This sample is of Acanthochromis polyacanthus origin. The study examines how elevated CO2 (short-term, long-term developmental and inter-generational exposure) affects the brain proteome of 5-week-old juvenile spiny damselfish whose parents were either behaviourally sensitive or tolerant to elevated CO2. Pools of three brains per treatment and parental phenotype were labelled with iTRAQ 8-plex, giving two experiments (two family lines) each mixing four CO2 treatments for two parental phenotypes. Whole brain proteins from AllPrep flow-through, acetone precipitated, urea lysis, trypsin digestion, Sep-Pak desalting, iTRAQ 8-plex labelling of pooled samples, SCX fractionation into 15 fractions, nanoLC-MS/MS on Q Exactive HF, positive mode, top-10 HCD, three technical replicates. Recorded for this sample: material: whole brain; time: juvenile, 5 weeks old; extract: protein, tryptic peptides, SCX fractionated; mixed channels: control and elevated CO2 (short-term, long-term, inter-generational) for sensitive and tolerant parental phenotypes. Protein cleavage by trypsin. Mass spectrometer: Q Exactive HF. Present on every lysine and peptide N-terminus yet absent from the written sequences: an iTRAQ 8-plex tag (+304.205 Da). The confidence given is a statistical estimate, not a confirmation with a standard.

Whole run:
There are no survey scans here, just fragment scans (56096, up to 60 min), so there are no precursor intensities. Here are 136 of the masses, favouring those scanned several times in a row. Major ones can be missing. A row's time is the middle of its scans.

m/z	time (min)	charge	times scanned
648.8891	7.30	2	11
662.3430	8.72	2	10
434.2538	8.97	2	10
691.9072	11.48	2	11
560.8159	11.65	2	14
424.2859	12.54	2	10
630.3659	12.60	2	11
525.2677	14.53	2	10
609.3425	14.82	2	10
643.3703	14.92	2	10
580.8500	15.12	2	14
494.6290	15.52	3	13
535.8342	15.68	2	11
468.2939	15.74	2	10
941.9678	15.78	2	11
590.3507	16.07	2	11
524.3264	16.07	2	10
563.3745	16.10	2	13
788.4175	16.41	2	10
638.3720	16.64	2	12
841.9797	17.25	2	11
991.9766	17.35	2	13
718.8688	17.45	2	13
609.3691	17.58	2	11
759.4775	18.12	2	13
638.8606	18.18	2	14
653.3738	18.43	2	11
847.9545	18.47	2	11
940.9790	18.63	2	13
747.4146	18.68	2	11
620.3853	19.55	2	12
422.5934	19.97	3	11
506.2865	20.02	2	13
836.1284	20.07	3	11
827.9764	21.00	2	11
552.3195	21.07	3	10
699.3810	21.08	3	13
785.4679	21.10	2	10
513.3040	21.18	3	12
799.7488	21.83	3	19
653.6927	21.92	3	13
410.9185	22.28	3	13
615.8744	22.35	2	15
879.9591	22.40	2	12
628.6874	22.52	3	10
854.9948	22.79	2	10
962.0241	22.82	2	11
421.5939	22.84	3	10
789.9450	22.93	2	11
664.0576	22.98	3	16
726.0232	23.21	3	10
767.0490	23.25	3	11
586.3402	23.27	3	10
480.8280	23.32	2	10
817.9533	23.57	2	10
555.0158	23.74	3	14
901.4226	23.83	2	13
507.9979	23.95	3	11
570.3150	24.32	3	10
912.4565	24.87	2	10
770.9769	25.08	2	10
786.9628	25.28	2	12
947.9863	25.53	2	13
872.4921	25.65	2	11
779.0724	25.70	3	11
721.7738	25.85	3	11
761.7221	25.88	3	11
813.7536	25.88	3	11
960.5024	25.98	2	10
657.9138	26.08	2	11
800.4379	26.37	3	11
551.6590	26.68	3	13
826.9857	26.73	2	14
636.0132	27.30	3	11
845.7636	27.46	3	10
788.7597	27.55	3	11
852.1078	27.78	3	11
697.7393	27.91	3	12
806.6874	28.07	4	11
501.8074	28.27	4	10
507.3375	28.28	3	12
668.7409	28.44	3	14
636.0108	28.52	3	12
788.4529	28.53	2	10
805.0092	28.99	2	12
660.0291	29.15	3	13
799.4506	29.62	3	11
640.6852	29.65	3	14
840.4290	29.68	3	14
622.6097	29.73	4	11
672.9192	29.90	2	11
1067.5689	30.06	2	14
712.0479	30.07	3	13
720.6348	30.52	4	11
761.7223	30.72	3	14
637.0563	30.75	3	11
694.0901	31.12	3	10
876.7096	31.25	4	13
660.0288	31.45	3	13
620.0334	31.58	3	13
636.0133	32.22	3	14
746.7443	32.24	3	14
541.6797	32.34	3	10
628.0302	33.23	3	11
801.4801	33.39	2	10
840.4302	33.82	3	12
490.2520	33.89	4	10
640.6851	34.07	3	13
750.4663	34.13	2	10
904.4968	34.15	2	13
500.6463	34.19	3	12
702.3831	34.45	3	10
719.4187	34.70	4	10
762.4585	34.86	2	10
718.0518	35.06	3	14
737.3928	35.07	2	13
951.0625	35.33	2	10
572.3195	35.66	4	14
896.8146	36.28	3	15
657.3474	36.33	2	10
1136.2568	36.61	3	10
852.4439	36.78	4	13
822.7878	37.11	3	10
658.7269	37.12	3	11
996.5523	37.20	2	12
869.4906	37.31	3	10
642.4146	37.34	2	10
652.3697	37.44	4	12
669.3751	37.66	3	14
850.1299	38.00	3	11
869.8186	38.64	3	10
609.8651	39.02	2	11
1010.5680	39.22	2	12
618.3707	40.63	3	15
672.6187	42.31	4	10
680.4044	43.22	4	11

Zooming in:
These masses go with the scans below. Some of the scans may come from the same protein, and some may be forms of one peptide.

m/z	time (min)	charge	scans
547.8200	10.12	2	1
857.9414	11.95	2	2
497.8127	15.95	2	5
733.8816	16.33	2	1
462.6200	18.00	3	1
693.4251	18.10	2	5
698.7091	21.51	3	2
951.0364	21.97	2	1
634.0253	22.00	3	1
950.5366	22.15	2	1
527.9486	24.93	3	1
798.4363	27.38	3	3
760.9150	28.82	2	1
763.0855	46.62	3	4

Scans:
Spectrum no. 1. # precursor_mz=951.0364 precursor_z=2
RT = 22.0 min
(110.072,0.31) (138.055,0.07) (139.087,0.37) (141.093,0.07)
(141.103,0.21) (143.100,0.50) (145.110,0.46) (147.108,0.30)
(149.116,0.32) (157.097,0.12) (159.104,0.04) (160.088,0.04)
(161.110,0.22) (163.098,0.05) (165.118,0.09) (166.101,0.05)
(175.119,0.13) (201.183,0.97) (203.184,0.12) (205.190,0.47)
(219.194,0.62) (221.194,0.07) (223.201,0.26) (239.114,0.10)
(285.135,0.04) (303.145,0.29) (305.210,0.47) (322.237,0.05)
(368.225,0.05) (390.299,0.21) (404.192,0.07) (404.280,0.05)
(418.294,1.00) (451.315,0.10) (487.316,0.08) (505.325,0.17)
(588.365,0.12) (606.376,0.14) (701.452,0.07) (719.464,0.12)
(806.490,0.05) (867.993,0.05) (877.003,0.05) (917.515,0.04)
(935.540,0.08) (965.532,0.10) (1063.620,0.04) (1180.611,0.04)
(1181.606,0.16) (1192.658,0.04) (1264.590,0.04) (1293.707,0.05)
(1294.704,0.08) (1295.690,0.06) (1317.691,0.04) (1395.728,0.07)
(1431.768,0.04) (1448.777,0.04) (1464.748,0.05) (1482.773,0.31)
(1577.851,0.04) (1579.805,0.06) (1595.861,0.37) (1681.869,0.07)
Explained peaks: 418.294 = b1, 305.210 = whole tag, 1482.773 = y10, 110.072 = imm. H, 303.145 = y2, 390.299 = a1, 505.325 = b2, 1181.606 = y7, 606.376 = b3, 588.365 = b3-H2O, 719.464 = b4, 965.532 = y5, 487.316 = b2-H2O, 1294.704 = y8, 935.540 = b6, 404.192 = y3, 1395.728 = y9, 701.452 = b4-H2O, 1464.748 = y10-H2O, 806.490 = b5, 867.993 = b10(2+), 285.135 = y2-H2O, 917.515 = b6-H2O
Top candidate: ISTISEKETHF selected as M+1
Assignment confidence: almost certain

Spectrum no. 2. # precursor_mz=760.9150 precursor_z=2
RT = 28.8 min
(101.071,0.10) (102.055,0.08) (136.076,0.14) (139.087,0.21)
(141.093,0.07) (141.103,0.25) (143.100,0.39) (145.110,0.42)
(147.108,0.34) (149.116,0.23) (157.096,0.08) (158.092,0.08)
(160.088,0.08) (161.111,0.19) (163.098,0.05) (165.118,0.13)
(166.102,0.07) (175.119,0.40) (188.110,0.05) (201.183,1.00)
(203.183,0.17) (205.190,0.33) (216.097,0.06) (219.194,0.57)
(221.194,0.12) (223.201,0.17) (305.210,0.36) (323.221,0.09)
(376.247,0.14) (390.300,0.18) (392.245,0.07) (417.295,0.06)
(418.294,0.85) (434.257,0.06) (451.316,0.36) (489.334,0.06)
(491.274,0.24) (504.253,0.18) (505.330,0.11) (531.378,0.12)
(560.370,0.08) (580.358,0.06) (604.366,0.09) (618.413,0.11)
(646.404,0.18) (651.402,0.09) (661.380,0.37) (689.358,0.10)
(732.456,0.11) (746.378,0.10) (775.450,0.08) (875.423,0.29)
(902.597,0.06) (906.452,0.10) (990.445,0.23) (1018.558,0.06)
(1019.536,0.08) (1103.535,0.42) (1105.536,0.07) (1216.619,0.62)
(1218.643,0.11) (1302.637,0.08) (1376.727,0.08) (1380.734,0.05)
Explained peaks: 418.294 = b1, 1103.535 = y9, 175.119 = y1, 305.210 = whole tag, 875.423 = y7, 990.445 = y8, 504.253 = y4, 390.300 = a1, 646.404 = b3, 531.378 = b2, 618.413 = a3, 1218.643 = b8, 746.378 = y6, 101.071 = imm. Q, 775.450 = b4, 158.092 = y1-NH3, 102.055 = imm. E
Top candidate: LIDELENSQR
Assignment confidence: almost certain

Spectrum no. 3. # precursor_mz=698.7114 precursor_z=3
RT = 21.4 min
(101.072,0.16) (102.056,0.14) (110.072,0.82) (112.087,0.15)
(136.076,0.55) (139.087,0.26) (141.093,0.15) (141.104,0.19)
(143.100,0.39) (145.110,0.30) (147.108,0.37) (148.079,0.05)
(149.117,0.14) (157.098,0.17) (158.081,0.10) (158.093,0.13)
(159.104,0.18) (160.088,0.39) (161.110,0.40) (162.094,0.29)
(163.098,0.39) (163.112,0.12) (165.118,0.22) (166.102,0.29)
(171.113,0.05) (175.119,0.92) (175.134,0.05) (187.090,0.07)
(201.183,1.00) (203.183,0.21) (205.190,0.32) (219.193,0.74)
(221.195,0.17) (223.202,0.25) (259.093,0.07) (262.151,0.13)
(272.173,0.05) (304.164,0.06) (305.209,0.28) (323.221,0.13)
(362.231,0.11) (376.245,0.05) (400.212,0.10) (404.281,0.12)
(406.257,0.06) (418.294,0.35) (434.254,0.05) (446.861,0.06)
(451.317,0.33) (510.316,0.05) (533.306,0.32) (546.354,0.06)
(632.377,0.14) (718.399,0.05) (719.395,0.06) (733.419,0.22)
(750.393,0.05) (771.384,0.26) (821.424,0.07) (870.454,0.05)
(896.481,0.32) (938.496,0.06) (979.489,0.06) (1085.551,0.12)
Explained peaks: 175.119 = y1, 110.072 = imm. H, 136.076 = imm. Y, 418.294 = b1, 896.481 = y8, 533.306 = y5, 733.419 = y7, 112.087 = imm. R-NH3, 102.056 = imm. E, 632.377 = y6, 158.093 = y1-NH3, 1085.551 = b8, 400.212 = b4(2+), 870.454 = b5
Top candidate: IHEDATGGIYTVGVTTR
Assignment confidence: almost certain

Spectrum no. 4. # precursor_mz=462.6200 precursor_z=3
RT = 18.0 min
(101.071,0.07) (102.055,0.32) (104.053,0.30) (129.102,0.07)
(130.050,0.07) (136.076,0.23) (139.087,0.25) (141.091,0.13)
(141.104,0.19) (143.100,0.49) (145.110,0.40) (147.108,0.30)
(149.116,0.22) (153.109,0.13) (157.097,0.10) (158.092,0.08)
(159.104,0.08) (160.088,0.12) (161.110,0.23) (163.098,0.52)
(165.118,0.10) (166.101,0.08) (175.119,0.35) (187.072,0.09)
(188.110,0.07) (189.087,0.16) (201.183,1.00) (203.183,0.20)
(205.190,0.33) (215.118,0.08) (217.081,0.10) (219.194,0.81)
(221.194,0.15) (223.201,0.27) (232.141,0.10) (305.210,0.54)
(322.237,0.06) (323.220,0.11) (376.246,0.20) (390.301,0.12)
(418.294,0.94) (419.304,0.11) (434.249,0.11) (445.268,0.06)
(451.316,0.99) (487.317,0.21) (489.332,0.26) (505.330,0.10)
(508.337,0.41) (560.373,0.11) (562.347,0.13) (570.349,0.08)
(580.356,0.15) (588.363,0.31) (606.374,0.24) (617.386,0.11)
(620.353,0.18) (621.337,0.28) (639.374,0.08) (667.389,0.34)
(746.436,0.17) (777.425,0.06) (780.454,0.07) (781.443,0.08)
Explained peaks: 451.316 = y1, 418.294 = b1, 305.210 = whole tag, 667.389 = y3, 102.055 = imm. E, 588.363 = b3-H2O, 606.374 = b3, 487.317 = b2-H2O, 580.356 = y2, 562.347 = y2-H2O, 390.301 = a1, 505.330 = b2
Top candidate: ISTISEK
Assignment confidence: highly likely

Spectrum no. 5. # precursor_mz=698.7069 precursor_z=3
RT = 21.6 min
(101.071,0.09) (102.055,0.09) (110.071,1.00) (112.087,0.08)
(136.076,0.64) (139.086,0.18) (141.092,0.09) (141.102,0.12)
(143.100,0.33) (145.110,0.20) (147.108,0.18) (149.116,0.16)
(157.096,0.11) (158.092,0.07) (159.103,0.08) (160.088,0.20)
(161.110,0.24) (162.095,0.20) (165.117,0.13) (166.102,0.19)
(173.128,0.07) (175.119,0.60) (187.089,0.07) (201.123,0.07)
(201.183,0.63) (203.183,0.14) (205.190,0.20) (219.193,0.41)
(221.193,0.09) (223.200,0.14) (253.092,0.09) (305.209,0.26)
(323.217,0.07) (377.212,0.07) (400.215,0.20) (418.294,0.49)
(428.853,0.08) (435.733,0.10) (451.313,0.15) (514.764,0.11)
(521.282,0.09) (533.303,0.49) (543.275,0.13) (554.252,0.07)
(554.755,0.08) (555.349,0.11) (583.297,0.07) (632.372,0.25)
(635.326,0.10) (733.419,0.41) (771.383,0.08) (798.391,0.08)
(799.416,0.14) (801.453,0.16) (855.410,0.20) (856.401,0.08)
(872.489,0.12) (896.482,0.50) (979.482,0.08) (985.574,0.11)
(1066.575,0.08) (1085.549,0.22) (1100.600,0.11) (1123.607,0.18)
Same precursor as scan 3 and at about the same time. The peaks in common include that scan's b1, b4(2+), b8, y1, y5, y6, y7 and y8.
Explained peaks: 110.071 = imm. H, 136.076 = imm. Y, 175.119 = y1, 896.482 = y8, 418.294 = b1, 533.303 = y5, 733.419 = y7, 305.209 = whole tag, 632.372 = y6, 1085.549 = b8, 400.215 = b4(2+), 1123.607 = y11, 799.416 = b4, 543.275 = b8(2+), 157.096 = int. VG, 555.349 = b2, 514.764 = b7(2+), 435.733 = b5(2+), 102.055 = imm. E, 1066.575 = y10, 112.087 = imm. R-NH3, 377.212 = y3, 158.092 = y1-NH3, 173.128 = int. TV-CO, 201.123 = int. TV
Top candidate: IHEDATGGIYTVGVTTR
Assignment confidence: almost certain

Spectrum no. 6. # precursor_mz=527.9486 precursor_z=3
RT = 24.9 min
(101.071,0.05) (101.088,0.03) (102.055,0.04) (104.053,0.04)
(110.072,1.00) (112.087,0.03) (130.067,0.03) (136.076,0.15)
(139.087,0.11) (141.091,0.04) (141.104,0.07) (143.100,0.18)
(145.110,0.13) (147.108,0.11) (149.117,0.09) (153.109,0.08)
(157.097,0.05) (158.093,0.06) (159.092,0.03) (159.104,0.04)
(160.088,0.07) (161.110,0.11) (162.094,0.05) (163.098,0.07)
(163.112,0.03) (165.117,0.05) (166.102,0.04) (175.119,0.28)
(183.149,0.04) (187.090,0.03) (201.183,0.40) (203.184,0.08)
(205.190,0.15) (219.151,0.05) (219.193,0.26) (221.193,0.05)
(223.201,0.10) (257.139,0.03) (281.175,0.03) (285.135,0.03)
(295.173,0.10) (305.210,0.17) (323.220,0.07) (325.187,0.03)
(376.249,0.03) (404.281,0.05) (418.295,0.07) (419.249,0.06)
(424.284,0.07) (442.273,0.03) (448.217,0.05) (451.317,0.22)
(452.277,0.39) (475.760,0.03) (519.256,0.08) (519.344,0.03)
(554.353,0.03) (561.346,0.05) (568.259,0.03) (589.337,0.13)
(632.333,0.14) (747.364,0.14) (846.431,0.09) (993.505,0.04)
Explained peaks: 110.072 = imm. H, 452.277 = b1, 175.119 = y1, 305.210 = whole tag, 632.333 = y6, 747.364 = y7, 589.337 = b2, 295.173 = b2(2+), 846.431 = y8, 519.256 = y5, 424.284 = a1, 158.093 = y1-NH3, 561.346 = a2, 448.217 = y4, 993.505 = y9, 102.055 = imm. E, 285.135 = int. HF, 257.139 = int. HF-CO, 112.087 = imm. R-NH3, 475.760 = b5(2+)
Top candidate: FHFVDLAGSER
Assignment confidence: almost certain

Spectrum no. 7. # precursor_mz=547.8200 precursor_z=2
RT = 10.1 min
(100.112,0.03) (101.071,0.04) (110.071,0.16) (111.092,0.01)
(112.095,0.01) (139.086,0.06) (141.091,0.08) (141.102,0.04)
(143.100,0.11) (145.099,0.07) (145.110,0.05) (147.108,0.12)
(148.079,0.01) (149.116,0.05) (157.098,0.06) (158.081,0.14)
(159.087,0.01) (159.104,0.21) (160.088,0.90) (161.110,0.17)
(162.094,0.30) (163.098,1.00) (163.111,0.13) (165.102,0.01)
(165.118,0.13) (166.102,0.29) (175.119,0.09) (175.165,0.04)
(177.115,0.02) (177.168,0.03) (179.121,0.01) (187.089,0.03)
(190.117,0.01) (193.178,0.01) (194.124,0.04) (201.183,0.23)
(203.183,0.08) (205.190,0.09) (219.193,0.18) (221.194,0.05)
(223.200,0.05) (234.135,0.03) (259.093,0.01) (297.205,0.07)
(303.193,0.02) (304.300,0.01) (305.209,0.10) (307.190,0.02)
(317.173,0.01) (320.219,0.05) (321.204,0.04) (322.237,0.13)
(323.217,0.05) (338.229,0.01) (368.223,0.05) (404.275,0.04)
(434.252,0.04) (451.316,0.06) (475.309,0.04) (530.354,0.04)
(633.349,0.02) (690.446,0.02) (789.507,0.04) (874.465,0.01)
Explained peaks: -
Top candidate: no reliable match

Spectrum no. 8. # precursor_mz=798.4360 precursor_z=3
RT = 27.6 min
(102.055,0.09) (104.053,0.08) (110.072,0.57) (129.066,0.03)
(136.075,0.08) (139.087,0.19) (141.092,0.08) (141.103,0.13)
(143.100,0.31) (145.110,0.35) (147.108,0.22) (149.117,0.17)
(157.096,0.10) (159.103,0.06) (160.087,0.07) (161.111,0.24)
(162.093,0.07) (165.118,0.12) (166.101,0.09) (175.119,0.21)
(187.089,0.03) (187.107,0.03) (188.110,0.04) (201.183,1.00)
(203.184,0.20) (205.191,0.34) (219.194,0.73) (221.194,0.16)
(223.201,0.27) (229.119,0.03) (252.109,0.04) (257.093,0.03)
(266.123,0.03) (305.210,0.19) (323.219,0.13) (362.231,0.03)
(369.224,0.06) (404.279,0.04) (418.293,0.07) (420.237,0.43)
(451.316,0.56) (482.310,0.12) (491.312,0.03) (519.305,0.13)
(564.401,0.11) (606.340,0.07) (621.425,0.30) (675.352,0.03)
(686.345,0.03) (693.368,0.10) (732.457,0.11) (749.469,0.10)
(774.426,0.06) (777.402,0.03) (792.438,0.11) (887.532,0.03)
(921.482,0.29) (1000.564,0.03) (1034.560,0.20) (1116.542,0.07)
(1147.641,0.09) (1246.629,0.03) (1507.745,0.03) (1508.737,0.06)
Explained peaks: -
Top candidate: not identified
Several fragments fit a peptide of similar m/z: DVSSVELLMNNHQGIK/3 at m/z 798.10, with 451.316 = y1, 519.305 = b2, 564.401 = y2, 606.340 = b3, 621.425 = y3, 693.368 = b4, 792.438 = b5, 921.482 = b6

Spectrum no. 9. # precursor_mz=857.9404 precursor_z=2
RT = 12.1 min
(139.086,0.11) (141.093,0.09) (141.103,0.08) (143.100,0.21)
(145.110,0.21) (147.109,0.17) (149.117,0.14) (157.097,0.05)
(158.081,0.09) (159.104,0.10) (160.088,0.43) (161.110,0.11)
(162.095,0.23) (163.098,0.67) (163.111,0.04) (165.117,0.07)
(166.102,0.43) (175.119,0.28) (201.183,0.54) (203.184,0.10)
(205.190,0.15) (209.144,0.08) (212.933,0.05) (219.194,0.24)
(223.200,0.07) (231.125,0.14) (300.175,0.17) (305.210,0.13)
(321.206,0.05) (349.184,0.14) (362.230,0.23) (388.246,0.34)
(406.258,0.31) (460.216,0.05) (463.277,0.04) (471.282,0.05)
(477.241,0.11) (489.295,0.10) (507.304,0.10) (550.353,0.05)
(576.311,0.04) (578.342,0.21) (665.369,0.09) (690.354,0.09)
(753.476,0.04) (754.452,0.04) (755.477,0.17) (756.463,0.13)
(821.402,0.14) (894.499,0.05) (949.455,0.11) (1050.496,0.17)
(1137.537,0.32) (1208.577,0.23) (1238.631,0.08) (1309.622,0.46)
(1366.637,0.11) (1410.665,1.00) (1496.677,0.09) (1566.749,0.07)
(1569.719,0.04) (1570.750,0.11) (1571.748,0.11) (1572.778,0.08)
Explained peaks: 1309.622 = y12, 1137.537 = y10, 406.258 = b1, 175.119 = y1, 1208.577 = y11, 578.342 = b3, 1050.496 = y9, 349.184 = y3, 821.402 = y7, 949.455 = y8, 477.241 = y4, 507.304 = b2, 489.295 = b2-H2O, 690.354 = y6, 665.369 = b4, 1238.631 = b9, 894.499 = b6, 460.216 = y4-NH3, 550.353 = a3, 576.311 = y5
Top candidate: TTASTQMNVQSSR
Assignment confidence: almost certain

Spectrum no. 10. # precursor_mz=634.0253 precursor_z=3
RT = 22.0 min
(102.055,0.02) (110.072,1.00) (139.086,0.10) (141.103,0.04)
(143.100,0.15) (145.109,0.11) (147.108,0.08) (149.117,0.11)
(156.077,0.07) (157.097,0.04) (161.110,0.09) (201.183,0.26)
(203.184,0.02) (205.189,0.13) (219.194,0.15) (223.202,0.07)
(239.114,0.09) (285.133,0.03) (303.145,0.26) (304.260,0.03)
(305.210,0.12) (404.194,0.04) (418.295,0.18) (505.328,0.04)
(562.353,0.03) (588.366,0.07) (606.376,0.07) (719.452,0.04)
Relative to scan 4, the neutral mass is about 514.22 Da heavier. The peaks in common include scan 4's b1, b2 and b3.
Explained peaks: 110.072 = imm. H, 303.145 = y2, 418.295 = b1, 305.210 = whole tag, 239.114 = int. TH, 606.376 = b3, 588.366 = b3-H2O, 404.194 = y3, 505.328 = b2, 719.452 = b4, 285.133 = y2-H2O, 562.353 = int. EK, 102.055 = imm. E
Top candidate: ISTISEKETHF
Assignment confidence: almost certain

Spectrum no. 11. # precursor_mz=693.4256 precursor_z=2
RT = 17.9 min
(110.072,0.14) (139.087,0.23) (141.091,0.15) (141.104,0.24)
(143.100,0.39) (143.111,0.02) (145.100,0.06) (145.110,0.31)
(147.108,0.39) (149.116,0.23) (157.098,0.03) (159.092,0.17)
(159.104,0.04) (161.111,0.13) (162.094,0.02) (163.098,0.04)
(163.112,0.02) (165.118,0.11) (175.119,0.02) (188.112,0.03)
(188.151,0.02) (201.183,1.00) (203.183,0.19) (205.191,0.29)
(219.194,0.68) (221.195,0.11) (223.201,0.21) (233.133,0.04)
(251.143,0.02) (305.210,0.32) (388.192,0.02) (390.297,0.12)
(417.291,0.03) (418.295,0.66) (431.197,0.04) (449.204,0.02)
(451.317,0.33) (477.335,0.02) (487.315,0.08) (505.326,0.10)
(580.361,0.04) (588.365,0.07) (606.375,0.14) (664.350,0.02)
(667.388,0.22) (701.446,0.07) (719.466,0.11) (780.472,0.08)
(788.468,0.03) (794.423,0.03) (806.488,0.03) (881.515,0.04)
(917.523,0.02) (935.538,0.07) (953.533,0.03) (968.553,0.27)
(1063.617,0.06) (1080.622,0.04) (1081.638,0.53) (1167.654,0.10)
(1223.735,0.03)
The same neutral mass as scan 4, in a different charge state and at about the same time. Shared peaks include that scan's b1, b2, b3, y1, y2 and y3.
Explained peaks: 418.295 = b1, 451.317 = y1, 305.210 = whole tag, 968.553 = y6, 667.388 = y3, 606.375 = b3, 390.297 = a1, 719.466 = b4, 505.326 = b2, 780.472 = y4, 487.315 = b2-H2O, 588.365 = b3-H2O, 935.538 = b6, 701.446 = b4-H2O, 580.361 = y2, 881.515 = y5, 788.468 = b5-H2O, 806.488 = b5, 917.523 = b6-H2O, 477.335 = a2
Top candidate: ISTISEK
Assignment confidence: highly likely

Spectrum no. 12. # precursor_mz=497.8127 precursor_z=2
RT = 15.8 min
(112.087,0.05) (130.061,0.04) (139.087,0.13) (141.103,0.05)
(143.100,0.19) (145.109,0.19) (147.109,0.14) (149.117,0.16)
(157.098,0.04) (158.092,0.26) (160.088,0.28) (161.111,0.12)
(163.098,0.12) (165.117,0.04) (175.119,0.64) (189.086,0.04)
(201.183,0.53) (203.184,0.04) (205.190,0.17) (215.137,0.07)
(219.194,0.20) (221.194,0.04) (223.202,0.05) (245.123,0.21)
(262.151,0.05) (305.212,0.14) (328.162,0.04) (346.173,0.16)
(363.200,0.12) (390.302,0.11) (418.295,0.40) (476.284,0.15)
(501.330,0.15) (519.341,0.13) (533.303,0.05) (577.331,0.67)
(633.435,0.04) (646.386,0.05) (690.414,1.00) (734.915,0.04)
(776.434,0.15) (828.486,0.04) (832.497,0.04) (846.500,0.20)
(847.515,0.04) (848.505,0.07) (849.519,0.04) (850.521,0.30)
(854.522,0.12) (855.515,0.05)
Explained peaks: -
Top candidate: unassigned

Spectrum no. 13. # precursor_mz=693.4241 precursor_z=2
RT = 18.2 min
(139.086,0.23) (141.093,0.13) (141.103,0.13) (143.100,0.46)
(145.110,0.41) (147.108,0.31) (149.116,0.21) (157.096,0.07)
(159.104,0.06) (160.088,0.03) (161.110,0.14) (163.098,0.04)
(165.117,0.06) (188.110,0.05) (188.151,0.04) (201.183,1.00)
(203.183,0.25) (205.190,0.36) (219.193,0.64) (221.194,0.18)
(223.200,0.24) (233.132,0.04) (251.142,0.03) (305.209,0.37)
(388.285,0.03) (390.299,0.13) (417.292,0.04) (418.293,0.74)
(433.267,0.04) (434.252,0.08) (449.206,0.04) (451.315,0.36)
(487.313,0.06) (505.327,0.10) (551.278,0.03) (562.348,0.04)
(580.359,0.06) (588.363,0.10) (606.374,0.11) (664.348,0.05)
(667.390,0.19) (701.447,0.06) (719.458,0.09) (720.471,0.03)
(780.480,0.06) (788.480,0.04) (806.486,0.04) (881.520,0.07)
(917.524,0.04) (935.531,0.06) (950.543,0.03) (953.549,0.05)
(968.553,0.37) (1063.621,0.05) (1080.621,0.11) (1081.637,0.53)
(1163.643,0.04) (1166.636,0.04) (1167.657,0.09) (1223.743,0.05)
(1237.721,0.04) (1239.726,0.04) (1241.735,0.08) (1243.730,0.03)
Same precursor as scan 11 and at about the same time. The peaks in common include scan 11's b5, b6, y1, y2, y3, y4, y5 and y6.
Explained peaks: 418.293 = b1, 968.553 = y6, 305.209 = whole tag, 451.315 = y1, 667.390 = y3, 390.299 = a1, 606.374 = b3, 505.327 = b2, 588.363 = b3-H2O, 719.458 = b4, 881.520 = y5, 487.313 = b2-H2O, 780.480 = y4, 935.531 = b6, 580.359 = y2, 701.447 = b4-H2O, 806.486 = b5, 562.348 = y2-H2O, 917.524 = b6-H2O, 788.480 = b5-H2O, 950.543 = y6-H2O
Top candidate: ISTISEK
Assignment confidence: highly likely

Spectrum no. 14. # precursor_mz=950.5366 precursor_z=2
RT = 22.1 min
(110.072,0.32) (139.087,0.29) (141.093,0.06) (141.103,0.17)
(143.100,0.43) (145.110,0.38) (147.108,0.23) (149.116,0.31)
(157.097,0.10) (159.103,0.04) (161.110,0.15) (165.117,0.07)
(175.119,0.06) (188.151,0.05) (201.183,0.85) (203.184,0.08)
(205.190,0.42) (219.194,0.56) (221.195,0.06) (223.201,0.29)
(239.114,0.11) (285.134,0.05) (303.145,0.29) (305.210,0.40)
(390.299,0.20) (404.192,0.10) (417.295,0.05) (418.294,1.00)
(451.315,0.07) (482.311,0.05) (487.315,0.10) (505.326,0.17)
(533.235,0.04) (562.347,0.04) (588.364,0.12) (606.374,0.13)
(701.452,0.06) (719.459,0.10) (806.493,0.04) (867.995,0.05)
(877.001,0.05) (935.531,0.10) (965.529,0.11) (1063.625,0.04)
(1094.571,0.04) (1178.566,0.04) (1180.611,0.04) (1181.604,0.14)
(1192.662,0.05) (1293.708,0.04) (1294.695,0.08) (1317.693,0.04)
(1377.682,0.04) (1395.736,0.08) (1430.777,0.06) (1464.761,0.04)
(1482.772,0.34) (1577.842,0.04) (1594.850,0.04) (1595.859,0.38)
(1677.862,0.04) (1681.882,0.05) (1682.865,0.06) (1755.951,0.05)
The same neutral mass as scan 10, at another charge and at about the same time. Recurring here: scan 10's b1, b2, b3, b4, y2 and y3.
Explained peaks: 418.294 = b1, 305.210 = whole tag, 1482.772 = y10, 110.072 = imm. H, 303.145 = y2, 390.299 = a1, 505.326 = b2, 1181.604 = y7, 606.374 = b3, 588.364 = b3-H2O, 965.529 = y5, 404.192 = y3, 719.459 = b4, 487.315 = b2-H2O, 935.531 = b6, 1395.736 = y9, 1294.695 = y8, 701.452 = b4-H2O, 867.995 = b10(2+), 285.134 = y2-H2O, 533.235 = y4, 1094.571 = y6, 1464.761 = y10-H2O, 806.493 = b5
Top candidate: ISTISEKETHF
Assignment confidence: almost certain

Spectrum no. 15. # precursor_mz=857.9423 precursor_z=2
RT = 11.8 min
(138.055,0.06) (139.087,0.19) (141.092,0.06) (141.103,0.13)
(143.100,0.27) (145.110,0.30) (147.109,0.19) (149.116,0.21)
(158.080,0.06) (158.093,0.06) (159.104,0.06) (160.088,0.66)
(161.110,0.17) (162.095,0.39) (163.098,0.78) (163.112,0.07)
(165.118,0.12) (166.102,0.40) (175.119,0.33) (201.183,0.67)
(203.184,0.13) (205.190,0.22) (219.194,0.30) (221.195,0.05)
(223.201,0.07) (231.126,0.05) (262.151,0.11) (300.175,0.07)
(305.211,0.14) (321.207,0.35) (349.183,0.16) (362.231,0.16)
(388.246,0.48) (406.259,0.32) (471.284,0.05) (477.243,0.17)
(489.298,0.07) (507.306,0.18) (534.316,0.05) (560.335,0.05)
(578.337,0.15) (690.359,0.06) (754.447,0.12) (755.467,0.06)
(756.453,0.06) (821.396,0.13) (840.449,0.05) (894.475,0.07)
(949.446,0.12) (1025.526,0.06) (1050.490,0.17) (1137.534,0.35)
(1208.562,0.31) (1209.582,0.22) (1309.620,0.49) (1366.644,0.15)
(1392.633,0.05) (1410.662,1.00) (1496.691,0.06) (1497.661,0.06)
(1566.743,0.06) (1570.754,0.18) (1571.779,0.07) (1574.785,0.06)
The same precursor as scan 9 and at about the same time. Shared peaks include that scan's y4, y6, y7, y8, y9, y10, y11 and y12.
Explained peaks: 1309.620 = y12, 1137.534 = y10, 175.119 = y1, 406.259 = b1, 1208.562 = y11, 507.306 = b2, 477.243 = y4, 1050.490 = y9, 349.183 = y3, 578.337 = b3, 305.211 = whole tag, 821.396 = y7, 949.446 = y8, 262.151 = y2, 489.298 = b2-H2O, 894.475 = b6, 690.359 = y6, 1025.526 = b7, 158.093 = y1-NH3, 560.335 = b3-H2O
Top candidate: TTASTQMNVQSSR
Assignment confidence: highly likely

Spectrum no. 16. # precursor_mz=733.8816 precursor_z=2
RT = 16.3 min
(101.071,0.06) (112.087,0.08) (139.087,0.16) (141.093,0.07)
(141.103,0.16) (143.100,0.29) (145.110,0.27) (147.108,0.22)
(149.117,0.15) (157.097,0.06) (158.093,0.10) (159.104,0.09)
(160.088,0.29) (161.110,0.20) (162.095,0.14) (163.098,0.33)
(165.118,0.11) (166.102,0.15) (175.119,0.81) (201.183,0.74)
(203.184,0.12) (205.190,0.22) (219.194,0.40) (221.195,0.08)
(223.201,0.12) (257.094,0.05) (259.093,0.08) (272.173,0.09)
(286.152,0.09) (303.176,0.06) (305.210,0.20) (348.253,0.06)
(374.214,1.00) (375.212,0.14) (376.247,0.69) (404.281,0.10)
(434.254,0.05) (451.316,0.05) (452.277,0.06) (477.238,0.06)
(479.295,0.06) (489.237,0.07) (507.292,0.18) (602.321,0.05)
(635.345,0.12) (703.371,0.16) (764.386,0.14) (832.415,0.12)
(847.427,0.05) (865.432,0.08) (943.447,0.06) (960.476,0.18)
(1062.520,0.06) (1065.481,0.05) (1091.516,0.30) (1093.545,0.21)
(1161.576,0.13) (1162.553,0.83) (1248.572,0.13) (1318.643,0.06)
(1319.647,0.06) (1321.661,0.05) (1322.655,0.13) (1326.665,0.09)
Explained peaks: 374.214 = y3, 175.119 = y1, 376.247 = b1, 1091.516 = y9, 1093.545 = b7, 305.210 = whole tag, 507.292 = b2, 960.476 = y8, 703.371 = y6, 764.386 = b4, 832.415 = y7, 635.345 = b3, 158.093 = y1-NH3, 286.152 = y2-NH3, 865.432 = b5, 112.087 = imm. R-NH3, 489.237 = y4, 303.176 = y2, 348.253 = a1, 101.071 = imm. Q, 479.295 = a2, 943.447 = y8-NH3, 847.427 = b5-H2O, 602.321 = y5
Top candidate: AMQETIDAQR
Assignment confidence: almost certain

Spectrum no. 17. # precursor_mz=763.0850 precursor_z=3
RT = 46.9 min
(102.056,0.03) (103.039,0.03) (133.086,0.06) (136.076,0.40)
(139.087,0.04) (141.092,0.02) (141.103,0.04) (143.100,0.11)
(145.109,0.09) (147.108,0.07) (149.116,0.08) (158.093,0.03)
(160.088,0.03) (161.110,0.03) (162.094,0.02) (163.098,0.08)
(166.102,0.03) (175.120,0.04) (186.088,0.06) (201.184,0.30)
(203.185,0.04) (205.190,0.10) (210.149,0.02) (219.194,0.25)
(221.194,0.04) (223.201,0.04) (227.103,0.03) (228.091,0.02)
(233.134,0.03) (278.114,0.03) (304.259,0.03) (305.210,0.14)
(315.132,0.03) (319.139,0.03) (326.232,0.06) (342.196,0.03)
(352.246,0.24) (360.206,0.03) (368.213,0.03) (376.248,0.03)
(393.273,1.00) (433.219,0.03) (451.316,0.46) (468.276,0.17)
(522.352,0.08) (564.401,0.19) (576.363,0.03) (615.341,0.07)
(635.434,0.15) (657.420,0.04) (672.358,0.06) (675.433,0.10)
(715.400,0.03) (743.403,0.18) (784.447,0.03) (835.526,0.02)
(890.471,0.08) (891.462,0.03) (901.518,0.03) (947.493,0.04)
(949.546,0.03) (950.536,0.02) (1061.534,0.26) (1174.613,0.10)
Explained peaks: -
Top candidate: unidentified
Several fragments fit a peptide of similar m/z: YFGAFGNLYNAEAIK/3 at m/z 762.75, with 451.316 = y1, 564.401 = y2, 615.341 = b2, 743.403 = b4, 890.471 = b5, 947.493 = b6, 1061.534 = b7, 1174.613 = b8

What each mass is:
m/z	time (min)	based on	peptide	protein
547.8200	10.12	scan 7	unassigned	-
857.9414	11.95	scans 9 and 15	TTASTQMNVQSSR	Kinesin family member 21A (A0A3Q1GRX3)
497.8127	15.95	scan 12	unassigned	-
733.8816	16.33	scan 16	AMQETIDAQR	Kinesin family member 21A (A0A3Q1GRX3)
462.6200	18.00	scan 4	ISTISEK	Transporter (A0A3Q1ENA1)
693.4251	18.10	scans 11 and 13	ISTISEK	Transporter (A0A3Q1ENA1)
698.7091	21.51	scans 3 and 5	IHEDATGGIYTVGVTTR	Kinesin family member 21A (A0A3Q1GRX3)
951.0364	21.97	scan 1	ISTISEKETHF selected as M+1	Transporter (A0A3Q1ENA1)
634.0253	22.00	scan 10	ISTISEKETHF	Transporter (A0A3Q1ENA1)
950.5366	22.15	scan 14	ISTISEKETHF	Transporter (A0A3Q1ENA1)
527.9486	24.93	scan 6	FHFVDLAGSER	Kinesin family member 21A (A0A3Q1GRX3)
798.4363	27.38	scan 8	unassigned	-
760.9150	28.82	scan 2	LIDELENSQR	Kinesin family member 21A (A0A3Q1GRX3)
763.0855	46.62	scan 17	unassigned	-

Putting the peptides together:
- Scans 1, 4, 10, 11, 13 and 14: 2 peptides of Transporter (A0A3Q1ENA1). These scans cover residues 601-611 of its 611 residues.
- Scans 2, 3, 5, 6, 9, 15 and 16: 5 peptides of Kinesin family member 21A (A0A3Q1GRX3). These scans cover residues 174-190, 210-222, 267-277, 438-447 and 667-676 of its 1592 residues.